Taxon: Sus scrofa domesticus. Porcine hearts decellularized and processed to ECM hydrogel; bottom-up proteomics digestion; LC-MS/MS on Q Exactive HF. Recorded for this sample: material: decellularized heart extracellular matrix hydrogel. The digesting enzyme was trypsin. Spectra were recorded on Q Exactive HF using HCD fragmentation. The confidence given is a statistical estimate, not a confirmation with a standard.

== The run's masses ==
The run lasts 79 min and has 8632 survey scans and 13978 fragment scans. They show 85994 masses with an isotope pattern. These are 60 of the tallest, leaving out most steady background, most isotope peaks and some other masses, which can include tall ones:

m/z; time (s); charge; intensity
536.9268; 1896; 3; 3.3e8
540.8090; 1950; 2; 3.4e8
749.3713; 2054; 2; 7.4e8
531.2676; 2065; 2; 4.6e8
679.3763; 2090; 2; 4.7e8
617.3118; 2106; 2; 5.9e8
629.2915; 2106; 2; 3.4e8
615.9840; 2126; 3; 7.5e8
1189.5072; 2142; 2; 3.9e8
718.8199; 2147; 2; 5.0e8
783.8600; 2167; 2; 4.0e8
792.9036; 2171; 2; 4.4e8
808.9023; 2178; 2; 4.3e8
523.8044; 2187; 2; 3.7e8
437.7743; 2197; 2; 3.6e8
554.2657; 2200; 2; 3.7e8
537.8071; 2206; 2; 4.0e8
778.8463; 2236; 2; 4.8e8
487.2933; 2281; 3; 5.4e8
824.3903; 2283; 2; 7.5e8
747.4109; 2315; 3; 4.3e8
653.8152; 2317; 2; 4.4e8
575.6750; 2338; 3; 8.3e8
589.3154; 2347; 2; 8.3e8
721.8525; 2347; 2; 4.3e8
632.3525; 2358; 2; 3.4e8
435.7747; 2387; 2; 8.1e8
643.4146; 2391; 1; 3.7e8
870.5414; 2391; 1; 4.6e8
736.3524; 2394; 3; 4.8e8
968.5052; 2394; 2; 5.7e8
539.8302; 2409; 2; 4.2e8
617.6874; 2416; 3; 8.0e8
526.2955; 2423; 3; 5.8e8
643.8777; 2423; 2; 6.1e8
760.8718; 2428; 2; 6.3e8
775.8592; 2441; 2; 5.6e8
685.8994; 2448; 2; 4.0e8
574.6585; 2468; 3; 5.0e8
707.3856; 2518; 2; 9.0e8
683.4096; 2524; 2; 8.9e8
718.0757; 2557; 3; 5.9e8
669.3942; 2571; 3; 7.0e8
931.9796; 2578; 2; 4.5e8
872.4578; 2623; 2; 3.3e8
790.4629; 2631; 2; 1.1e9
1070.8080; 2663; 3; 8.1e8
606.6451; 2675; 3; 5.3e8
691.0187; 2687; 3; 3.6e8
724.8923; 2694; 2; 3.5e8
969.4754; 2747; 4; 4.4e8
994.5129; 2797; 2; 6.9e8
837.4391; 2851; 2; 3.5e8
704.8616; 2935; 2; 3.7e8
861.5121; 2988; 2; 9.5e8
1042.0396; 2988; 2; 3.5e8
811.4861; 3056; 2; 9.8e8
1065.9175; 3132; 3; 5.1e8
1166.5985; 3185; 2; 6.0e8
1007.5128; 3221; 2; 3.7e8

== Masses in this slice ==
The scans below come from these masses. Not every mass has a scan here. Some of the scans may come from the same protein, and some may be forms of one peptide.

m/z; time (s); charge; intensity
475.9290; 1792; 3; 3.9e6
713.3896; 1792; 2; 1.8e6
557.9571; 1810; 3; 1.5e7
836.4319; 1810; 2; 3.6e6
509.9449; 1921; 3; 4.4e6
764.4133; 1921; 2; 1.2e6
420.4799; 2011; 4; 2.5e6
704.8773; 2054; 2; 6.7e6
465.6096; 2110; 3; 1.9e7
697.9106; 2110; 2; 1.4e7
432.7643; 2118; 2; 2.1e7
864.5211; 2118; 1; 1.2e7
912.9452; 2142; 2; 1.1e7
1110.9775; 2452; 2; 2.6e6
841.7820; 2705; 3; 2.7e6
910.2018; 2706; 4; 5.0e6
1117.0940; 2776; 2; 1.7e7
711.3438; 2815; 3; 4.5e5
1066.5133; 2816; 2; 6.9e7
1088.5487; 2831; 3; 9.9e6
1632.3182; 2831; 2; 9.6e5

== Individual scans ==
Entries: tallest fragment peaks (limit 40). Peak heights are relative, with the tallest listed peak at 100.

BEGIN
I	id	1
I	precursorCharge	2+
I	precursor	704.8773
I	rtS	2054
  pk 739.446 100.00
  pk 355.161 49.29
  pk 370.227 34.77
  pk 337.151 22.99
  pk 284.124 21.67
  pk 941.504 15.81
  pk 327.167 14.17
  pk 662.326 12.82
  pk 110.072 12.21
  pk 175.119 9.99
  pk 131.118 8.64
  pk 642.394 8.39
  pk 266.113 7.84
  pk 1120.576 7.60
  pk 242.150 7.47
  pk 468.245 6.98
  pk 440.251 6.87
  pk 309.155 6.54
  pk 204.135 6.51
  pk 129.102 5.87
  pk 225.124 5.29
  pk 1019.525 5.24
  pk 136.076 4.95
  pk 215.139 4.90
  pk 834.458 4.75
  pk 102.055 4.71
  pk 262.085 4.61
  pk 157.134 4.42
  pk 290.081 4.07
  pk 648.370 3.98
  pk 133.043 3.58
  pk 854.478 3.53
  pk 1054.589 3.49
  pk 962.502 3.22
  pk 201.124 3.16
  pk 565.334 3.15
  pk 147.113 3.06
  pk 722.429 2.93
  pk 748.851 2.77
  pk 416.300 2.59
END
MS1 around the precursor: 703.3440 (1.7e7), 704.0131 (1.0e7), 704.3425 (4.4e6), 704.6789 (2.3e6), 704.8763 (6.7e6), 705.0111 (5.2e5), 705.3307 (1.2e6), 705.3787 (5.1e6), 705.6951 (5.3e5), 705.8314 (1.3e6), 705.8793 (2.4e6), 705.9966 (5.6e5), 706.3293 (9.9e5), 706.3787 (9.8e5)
Labelled peaks: 175.12 y1 +R, 416.30 y3 +LK, 642.39 y5 +PE, 739.45 y6 +P, 370.23 y6 2+, 854.48 y7 +D, 941.50 y8 +S, 1054.59 y9 +I, 284.12 b3 +(pyro)-QAT, 355.16 b4 +A, 468.25 b5 +I, 266.11 b3-H2O, 337.15 b4-H2O, 327.17 a4, 440.25 a5, 201.12 internal IS, 565.33 internal PPELK, 102.06 imm(E)
ID: (pyro)-QATAISDPPELKR, almost certain

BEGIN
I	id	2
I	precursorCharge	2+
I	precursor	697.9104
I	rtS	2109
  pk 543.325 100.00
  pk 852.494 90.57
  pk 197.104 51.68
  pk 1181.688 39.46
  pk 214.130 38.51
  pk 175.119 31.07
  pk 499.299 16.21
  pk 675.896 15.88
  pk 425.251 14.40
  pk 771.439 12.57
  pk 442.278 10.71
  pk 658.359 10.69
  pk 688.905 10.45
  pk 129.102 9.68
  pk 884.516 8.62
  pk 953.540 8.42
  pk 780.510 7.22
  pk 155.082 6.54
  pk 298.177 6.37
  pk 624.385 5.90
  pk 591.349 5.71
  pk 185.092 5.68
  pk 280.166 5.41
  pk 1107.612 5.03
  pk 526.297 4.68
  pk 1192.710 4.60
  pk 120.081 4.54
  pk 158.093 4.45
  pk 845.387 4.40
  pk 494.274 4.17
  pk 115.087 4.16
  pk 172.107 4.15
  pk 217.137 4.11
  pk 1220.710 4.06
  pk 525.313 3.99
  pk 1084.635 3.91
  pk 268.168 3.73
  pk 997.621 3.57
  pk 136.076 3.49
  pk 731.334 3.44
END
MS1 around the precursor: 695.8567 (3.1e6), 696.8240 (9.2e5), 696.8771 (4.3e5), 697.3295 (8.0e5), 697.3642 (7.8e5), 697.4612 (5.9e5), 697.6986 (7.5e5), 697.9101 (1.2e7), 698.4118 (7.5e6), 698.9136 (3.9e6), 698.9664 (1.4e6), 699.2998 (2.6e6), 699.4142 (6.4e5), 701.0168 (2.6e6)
Labelled peaks: 175.12 y1 +R, 442.28 y4 +PGL, 543.33 y5 +T, 658.36 y6 +D, 771.44 y7 +L, 884.52 y8 +I, 499.30 y9 2+ +L, 1084.64 y10 +S, 1181.69 y11 +P, 591.35 y11 2+, 214.13 b2 +GR, 624.39 b6, 852.49 b8 +LD, 953.54 b9 +T, 1107.61 b11 +PG, 1220.71 b12 +L, 158.09 y1-NH3, 425.25 y4-NH3, 525.31 y5-H2O, 526.30 y5-NH3, 197.10 b2-NH3, 494.27 b5-NH3, 1192.71 a12, 688.91 precursor-H2O 2+, 155.08 internal PG, 185.09 internal PS, 268.17 internal PGL, 280.17 internal PSL-H2O, 298.18 internal PSL
ID: GRPSLILDTPGLR, almost certain

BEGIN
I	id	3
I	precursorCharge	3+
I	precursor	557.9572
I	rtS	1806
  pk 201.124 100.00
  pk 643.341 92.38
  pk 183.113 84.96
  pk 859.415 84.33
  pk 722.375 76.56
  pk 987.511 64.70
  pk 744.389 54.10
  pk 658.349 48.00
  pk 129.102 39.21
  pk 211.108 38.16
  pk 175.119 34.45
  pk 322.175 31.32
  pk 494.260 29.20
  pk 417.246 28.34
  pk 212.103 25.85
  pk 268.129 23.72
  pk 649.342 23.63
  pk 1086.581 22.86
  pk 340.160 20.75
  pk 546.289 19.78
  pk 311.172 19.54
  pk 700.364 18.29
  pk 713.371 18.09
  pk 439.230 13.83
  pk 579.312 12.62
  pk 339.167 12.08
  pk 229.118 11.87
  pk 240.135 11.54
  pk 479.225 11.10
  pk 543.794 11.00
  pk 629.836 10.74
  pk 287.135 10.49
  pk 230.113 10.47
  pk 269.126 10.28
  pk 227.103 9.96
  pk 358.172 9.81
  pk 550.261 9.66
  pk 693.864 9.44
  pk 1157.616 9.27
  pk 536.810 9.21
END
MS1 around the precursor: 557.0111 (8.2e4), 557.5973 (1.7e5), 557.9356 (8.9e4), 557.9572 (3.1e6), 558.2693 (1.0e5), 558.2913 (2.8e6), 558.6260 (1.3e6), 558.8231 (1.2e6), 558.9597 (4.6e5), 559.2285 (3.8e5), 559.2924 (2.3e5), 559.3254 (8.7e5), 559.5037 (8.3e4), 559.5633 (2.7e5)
Labelled peaks: 175.12 y1 +R, 417.25 y3 +IE, 546.29 y4 +E, 643.34 y5 +P, 322.18 y5 2+, 744.39 y6 +T, 859.42 y7 +D, 987.51 y8 +K, 494.26 y8 2+, 1086.58 y9 +V, 543.79 y9 2+, 1157.62 y10 +A, 579.31 y10 2+, 629.84 y11 2+ +T, 658.35 y12 2+ +G, 693.86 y13 2+ +A, 722.38 y14 2+ +G, 229.12 b2 +EV, 287.14 y2-NH3, 649.34 y12-H2O 2+, 713.37 y14-H2O 2+, 211.11 b2-H2O, 268.13 b3-H2O, 339.17 b4-H2O, 201.12 a2, 212.10 internal AGT-H2O, 227.10 internal PE, 230.11 internal AGT
ID: EVGAGTAVKDTPEIER, almost certain

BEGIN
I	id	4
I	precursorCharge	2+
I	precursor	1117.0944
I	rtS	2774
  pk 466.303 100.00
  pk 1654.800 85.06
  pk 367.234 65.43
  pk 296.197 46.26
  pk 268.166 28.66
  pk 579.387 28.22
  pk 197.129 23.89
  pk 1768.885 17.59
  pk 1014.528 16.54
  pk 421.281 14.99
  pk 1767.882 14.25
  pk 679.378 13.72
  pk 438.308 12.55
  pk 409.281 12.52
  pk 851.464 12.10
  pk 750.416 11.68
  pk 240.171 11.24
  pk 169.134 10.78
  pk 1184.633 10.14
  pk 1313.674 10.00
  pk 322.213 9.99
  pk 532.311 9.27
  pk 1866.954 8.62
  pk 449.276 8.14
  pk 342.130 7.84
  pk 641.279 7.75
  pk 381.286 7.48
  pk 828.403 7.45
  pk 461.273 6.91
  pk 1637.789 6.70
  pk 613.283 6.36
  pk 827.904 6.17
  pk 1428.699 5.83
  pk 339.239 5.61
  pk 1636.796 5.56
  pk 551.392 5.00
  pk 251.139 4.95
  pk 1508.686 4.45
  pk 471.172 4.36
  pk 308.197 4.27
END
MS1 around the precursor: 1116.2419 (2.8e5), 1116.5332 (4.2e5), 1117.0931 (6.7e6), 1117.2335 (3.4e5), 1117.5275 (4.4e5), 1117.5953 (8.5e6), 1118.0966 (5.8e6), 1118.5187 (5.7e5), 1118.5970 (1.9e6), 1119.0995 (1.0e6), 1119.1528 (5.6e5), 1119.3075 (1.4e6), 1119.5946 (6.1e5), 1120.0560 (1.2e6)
Labelled peaks: -
ID: unassigned

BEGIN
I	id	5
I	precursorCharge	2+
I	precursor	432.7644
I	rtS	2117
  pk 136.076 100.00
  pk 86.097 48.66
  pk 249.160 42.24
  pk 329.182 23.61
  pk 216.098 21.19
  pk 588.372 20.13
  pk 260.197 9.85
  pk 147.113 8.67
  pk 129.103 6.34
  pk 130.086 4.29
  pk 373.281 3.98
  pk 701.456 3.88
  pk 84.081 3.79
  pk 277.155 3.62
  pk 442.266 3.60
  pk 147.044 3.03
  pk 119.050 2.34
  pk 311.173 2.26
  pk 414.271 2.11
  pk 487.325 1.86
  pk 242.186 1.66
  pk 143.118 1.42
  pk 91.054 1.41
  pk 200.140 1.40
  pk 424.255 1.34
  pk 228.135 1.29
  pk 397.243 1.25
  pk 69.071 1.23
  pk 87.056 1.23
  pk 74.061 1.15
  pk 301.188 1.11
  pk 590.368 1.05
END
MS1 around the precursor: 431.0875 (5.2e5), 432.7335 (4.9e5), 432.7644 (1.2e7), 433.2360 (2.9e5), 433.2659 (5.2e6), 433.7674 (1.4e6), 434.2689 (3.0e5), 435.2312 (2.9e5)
Labelled peaks: 147.11 y1 +K, 260.20 y2 +L, 373.28 y3 +L, 487.33 y4 +N, 588.37 y5 +T, 701.46 y6 +I, 277.16 b2 +YI, 129.10 y1-H2O, 130.09 y1-NH3, 242.19 y2-H2O, 249.16 a2, 200.14 internal NL-CO, 216.10 internal TN, 228.14 internal NL, 311.17 internal ITN-H2O, 329.18 internal ITN, 442.27 internal ITNL, 74.06 imm(T), 84.08 imm(K-NH3), 86.10 imm(L/I), 87.06 imm(N), 136.08 imm(Y)
ID: YITNLLK, almost certain

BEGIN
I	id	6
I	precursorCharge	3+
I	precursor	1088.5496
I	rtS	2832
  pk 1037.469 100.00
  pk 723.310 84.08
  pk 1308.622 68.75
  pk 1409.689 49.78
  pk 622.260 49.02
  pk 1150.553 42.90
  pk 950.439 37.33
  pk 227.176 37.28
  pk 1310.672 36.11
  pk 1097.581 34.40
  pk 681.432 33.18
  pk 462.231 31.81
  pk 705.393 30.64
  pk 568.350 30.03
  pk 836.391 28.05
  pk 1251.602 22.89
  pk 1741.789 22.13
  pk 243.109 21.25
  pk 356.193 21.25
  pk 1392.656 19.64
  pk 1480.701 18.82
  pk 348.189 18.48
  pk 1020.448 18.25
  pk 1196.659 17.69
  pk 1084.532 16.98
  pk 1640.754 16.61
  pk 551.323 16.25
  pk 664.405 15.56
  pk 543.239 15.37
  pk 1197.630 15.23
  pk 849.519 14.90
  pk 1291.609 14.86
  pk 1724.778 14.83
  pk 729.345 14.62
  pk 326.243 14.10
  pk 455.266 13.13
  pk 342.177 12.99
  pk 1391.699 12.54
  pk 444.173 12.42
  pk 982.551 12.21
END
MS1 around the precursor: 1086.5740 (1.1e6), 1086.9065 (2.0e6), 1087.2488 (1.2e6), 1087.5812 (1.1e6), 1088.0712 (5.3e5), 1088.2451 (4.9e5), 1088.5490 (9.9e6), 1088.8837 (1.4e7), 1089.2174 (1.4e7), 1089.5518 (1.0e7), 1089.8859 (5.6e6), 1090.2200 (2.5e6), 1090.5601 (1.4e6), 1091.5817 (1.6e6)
Labelled peaks: 348.19 y3 +NSK, 462.23 y4 +N, 622.26 y5 +C(cam), 723.31 y6 +T, 836.39 y7 +L, 950.44 y8 +N, 1037.47 y9 +S, 1150.55 y10 +L, 1251.60 y11 +T, 1308.62 y12 +G, 1409.69 y13 +T, 1480.70 y14 +A, 1640.75 y15 +C(cam), 1741.79 y16 +T, 227.18 b2 +IL, 326.24 b3 +V, 568.35 b5 +NQ, 681.43 b6 +L, 982.55 b9 +SVD, 1097.58 b10 +D, 1196.66 b11 +V, 1020.45 y9-NH3, 1291.61 y12-NH3, 1392.66 y13-NH3, 1724.78 y16-NH3, 551.32 b5-NH3, 664.41 b6-NH3, 849.52 b8-H2O, 243.11 internal NQ, 342.18 internal VNQ, 356.19 internal NQL, 444.17 internal DDVN
ID: ILVNQLSVDDVNVLTC(cam)ATGTLSNLTC(cam)NNSK, almost certain

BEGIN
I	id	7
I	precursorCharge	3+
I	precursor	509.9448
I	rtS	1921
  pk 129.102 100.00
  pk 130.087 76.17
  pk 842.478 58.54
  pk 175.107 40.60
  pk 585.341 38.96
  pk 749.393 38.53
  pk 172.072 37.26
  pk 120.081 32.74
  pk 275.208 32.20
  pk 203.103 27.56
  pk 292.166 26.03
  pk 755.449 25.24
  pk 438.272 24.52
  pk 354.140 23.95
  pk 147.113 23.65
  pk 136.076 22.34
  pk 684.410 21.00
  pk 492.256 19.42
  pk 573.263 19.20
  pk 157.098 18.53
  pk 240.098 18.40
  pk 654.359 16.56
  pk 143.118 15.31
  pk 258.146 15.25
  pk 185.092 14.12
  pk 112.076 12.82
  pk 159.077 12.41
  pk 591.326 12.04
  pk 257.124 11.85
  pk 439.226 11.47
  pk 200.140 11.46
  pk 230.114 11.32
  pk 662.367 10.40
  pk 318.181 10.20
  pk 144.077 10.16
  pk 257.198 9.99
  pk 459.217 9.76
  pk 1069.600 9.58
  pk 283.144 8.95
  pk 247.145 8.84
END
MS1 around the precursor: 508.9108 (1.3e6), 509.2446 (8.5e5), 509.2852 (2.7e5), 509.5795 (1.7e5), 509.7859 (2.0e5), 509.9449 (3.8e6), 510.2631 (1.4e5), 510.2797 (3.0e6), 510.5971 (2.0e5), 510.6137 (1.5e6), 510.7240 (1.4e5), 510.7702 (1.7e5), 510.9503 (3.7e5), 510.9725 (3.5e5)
Labelled peaks: 147.11 y1 +K, 275.21 y2 +K, 438.27 y3 +Y, 585.34 y4 +F, 684.41 y5 +V, 755.45 y6 +A, 842.48 y7 +S, 1069.60 y9 +NI, 203.10 b2 +TT, 459.22 b4 +QQ, 573.26 b5 +N, 129.10 y1-H2O, 130.09 y1-NH3, 257.20 y2-H2O, 654.36 y11-H2O 2+, 185.09 b2-H2O, 175.11 a2, 159.08 internal SA, 230.11 internal TQ, 247.15 internal VF, 257.12 internal QQ, 258.15 internal SAV, 292.17 internal YK, 318.18 internal AVF, 120.08 imm(F), 136.08 imm(Y)
ID: TTQQNISAVFYKK, almost certain

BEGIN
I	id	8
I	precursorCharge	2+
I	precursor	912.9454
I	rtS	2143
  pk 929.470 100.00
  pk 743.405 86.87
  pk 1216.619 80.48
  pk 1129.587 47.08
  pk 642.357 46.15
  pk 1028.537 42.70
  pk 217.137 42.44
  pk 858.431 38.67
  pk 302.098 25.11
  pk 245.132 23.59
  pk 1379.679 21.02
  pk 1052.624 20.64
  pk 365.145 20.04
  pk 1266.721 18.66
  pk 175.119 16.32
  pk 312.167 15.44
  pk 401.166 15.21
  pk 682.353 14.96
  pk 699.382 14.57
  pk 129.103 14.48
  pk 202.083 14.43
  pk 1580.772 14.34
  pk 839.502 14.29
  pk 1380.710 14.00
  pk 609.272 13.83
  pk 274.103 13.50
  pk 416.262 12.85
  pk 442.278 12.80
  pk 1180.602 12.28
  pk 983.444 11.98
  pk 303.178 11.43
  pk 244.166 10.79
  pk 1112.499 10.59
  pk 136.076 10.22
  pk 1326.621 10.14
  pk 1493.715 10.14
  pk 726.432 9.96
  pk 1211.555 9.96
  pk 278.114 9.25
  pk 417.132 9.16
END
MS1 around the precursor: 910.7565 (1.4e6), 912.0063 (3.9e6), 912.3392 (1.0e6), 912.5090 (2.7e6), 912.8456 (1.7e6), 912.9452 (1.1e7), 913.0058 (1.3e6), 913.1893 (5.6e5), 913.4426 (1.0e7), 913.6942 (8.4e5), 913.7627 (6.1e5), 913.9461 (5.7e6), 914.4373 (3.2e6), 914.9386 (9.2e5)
Labelled peaks: 175.12 y1 +R, 303.18 y2 +Q, 416.26 y3 +I, 642.36 y5 +PE, 743.41 y6 +T, 858.43 y7 +D, 929.47 y8 +A, 1028.54 y9 +V, 1129.59 y10 +T, 1216.62 y11 +S, 1379.68 y12 +Y, 1493.72 y13 +N, 245.13 b2 +ML, 609.27 b5 +SNY, 217.14 a2, 202.08 internal SN, 278.11 internal NY, 365.15 internal SNY, 136.08 imm(Y)
ID: MLSNYSTVADTPEIQR, almost certain

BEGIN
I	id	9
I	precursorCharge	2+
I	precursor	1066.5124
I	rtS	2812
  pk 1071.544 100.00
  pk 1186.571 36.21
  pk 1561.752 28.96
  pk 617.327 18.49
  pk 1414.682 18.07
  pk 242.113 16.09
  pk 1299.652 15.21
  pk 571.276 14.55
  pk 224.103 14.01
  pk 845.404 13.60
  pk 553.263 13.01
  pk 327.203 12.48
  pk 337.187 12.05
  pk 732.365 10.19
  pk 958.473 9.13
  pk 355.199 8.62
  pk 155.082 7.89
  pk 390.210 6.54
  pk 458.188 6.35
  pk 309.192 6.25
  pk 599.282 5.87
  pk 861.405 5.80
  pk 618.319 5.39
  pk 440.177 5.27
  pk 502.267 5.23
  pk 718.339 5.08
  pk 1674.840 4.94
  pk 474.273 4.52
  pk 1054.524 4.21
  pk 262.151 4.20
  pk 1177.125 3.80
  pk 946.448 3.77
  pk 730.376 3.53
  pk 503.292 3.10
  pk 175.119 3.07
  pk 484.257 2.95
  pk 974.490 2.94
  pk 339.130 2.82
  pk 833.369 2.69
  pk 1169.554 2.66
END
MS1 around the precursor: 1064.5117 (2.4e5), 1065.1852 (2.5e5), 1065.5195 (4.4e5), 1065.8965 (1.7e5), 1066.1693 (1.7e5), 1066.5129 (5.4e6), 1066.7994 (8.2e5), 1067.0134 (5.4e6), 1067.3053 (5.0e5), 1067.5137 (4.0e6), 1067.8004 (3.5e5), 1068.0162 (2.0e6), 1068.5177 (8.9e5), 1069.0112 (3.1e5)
Labelled peaks: 175.12 y1 +R, 262.15 y2 +S, 390.21 y3 +Q, 503.29 y4 +I, 732.37 y6 +DN, 861.41 y7 +E, 974.49 y8 +L, 1071.54 y9 +P, 1186.57 y10 +D, 1299.65 y11 +I, 1414.68 y12 +D, 1561.75 y13 +F, 1674.84 y14 +I, 958.47 y17 2+ +PGS, 458.19 b5, 571.28 b6 +I, 718.34 b7 +F, 833.37 b8 +D, 946.45 b9 +I, 1054.52 y9-NH3, 1169.55 y10-NH3, 440.18 b5-H2O, 553.26 b6-H2O, 155.08 internal PG, 224.10 internal PGS-H2O, 242.11 internal PGS, 355.20 internal PGSI, 502.27 internal PGSIF
ID: TDPGSIFDIDPLEDNIQSR, almost certain

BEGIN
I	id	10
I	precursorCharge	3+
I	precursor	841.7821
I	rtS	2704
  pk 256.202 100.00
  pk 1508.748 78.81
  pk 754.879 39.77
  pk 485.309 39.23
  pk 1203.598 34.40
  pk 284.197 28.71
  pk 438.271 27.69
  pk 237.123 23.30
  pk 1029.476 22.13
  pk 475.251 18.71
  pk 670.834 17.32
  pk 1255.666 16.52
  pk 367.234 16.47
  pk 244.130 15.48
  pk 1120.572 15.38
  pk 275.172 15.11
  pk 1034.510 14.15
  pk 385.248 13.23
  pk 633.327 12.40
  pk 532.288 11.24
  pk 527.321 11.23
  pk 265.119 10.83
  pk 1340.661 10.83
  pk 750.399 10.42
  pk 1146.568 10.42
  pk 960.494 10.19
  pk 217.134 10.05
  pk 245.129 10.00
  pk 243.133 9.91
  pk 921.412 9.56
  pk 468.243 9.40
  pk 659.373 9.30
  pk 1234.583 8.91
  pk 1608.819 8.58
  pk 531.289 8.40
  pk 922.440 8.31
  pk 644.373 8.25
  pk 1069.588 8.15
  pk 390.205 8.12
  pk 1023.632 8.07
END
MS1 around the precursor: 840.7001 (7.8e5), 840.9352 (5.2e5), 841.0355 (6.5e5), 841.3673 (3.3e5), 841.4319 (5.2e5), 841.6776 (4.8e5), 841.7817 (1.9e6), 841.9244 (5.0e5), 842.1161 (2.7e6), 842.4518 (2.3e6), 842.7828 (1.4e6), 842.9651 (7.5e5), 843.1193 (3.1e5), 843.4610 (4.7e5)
Labelled peaks: 275.17 y3 +GAK, 475.25 y5 +AE, 659.37 y7 +AI, 960.49 y10 +TAE, 1146.57 y11 +W, 1203.60 y12 +G, 1340.66 y13 +H, 670.83 y13 2+, 1508.75 y15 +PA, 754.88 y15 2+, 1120.57 y22 2+, 284.20 b2 +(cam)-IL, 385.25 b3 +T, 527.32 b5 +AA, 367.23 b3-H2O, 438.27 b4-H2O, 256.20 a2, 243.13 internal LE, 244.13 internal TAA, 390.21 internal LEF
ID: (cam)-ILTAALEFVPAHGWTAEAIAEGAK, more likely than not

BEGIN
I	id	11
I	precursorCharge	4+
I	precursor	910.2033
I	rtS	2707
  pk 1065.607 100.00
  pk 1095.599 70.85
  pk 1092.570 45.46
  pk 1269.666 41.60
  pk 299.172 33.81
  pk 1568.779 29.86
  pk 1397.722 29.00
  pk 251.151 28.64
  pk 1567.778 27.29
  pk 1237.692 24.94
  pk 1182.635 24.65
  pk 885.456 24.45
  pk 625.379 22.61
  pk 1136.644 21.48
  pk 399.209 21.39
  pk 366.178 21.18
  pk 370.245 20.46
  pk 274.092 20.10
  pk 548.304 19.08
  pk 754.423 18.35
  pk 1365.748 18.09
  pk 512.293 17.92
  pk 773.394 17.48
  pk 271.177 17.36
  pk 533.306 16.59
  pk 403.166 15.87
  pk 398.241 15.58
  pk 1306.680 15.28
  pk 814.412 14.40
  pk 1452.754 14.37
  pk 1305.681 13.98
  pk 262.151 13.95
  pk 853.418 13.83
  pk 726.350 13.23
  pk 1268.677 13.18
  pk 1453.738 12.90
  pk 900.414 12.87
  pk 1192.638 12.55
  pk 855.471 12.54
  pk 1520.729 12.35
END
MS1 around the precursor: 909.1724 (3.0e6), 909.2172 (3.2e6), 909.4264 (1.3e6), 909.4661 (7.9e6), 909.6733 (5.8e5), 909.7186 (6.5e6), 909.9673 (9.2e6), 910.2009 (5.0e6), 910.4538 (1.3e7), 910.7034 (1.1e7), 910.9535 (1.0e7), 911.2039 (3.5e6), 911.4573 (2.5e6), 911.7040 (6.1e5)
Labelled peaks: 262.15 y2 +SR, 399.21 y3 +H, 512.29 y4 +L, 625.38 y5 +L, 754.42 y6 +E, 885.46 y7 +M, 1095.60 y9 +PL, 548.30 y9 2+, 1182.64 y10 +S, 1269.67 y11 +S, 1397.72 y13 +GA, 299.17 b4, 398.24 b5 +V, 271.18 a4, 370.25 a5, 403.17 internal LC(cam)E
ID: VAAGVLC(cam)ELAQDKEAADAIDAEGASSPLMELLHSR, highly likely
Looks chimeric with: LHDFNVGGYIEAVLDR (2+), giving 251.15 b2, 366.18 b3, 1092.57 y10, 1305.68 y12, 1452.75 y13, 1567.78 y14

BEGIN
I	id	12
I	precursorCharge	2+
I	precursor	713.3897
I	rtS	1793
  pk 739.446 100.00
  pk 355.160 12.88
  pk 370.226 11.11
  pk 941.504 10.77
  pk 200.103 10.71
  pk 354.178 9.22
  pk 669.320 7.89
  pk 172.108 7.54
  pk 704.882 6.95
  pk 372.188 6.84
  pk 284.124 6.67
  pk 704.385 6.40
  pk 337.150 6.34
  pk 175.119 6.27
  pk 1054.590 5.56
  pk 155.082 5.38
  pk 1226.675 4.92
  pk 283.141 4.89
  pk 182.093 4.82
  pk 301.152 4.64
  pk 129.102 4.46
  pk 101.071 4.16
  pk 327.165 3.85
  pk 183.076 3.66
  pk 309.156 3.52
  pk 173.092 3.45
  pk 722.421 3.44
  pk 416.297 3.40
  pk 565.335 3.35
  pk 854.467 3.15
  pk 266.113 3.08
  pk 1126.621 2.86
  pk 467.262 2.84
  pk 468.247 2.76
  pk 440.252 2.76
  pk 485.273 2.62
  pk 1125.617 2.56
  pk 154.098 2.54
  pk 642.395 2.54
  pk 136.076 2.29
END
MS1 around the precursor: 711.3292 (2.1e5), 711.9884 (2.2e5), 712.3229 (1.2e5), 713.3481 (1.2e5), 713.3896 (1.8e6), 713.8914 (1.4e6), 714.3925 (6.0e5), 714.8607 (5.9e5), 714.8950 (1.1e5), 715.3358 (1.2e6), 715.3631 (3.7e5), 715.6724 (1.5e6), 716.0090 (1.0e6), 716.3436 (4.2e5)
Relative to scan 1, this peptide measures about 17.02 Da heavier. Shared peaks include scan 1's y1, y3, y5, y6, y6 2+, y7, y8 and y9. Moved by the same mass: scan 1's b3 to 301.15, b4 to 372.19, b5 to 485.27.
Labelled peaks: 175.12 y1 +R, 416.30 y3 +LK, 642.40 y5 +PE, 739.45 y6 +P, 370.23 y6 2+, 854.47 y7 +D, 941.50 y8 +S, 1054.59 y9 +I, 1125.62 y10 +A, 1226.68 y11 +T, 200.10 b2 +QA, 301.15 b3 +T, 372.19 b4 +A, 485.27 b5 +I, 722.42 y6-NH3, 182.09 b2-H2O, 183.08 b2-NH3, 283.14 b3-H2O, 284.12 b3-NH3, 354.18 b4-H2O, 355.16 b4-NH3, 467.26 b5-H2O, 468.25 b5-NH3, 669.32 b7-H2O, 101.07 a1, 172.11 a2, 704.39 precursor-H2O 2+, 704.88 precursor-NH3 2+, 155.08 internal AT-H2O, 173.09 internal AT, 565.34 internal PPELK, 1126.62 y10 isotope
ID: QATAISDPPELKR, almost certain

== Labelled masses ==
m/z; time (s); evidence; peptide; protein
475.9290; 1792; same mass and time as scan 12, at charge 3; QATAISDPPELKR; Nebulette isoform 1 (A0A480EV78)
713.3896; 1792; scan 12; QATAISDPPELKR; Nebulette isoform 1 (A0A480EV78)
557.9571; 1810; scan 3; EVGAGTAVKDTPEIER; Nebulette isoform 1 (A0A480EV78)
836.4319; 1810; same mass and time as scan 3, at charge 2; EVGAGTAVKDTPEIER; Nebulette isoform 1 (A0A480EV78)
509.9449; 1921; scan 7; TTQQNISAVFYKK; Nebulette isoform 1 (A0A480EV78)
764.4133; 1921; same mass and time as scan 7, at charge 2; TTQQNISAVFYKK; Nebulette isoform 1 (A0A480EV78)
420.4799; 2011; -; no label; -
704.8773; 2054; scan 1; (pyro)-QATAISDPPELKR; Nebulette isoform 1 (A0A480EV78)
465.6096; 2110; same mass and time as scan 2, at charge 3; GRPSLILDTPGLR; Nebulette isoform 1 (A0A480EV78)
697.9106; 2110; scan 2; GRPSLILDTPGLR; Nebulette isoform 1 (A0A480EV78)
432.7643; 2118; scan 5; YITNLLK; Nebulette isoform 1 (A0A480EV78)
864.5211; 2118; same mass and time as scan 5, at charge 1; YITNLLK; Nebulette isoform 1 (A0A480EV78)
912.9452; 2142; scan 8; MLSNYSTVADTPEIQR; Nebulette isoform 1 (A0A480EV78)
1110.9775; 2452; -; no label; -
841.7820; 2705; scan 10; (cam)-ILTAALEFVPAHGWTAEAIAEGAK (uncertain); Ubiquinone biosynthesis protein (A0A8D1WYD6), if the peptide is right
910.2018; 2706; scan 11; VAAGVLC(cam)ELAQDKEAADAIDAEGASSPLMELLHSR; Jup
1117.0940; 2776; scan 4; no label; -
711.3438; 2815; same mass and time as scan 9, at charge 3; TDPGSIFDIDPLEDNIQSR; Nebulette isoform 1 (A0A480EV78)
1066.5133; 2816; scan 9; TDPGSIFDIDPLEDNIQSR; Nebulette isoform 1 (A0A480EV78)
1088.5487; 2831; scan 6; ILVNQLSVDDVNVLTC(cam)ATGTLSNLTC(cam)NNSK; Jup
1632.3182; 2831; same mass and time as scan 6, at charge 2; ILVNQLSVDDVNVLTC(cam)ATGTLSNLTC(cam)NNSK; Jup

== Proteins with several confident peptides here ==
- Scans 1, 2, 3, 5, 7, 8, 9 and 12: 7 peptides of Nebulette isoform 1 (A0A480EV78). These scans cover residues 401-407, 566-581, 584-612, 693-705, 758-770 and 845-863 of its 1013 residues.
- Scans 6 and 11: 2 peptides of Junction plakoglobin (Jup, Q8WNW3). These scans cover residues 395-424 and 603-637 of its 745 residues.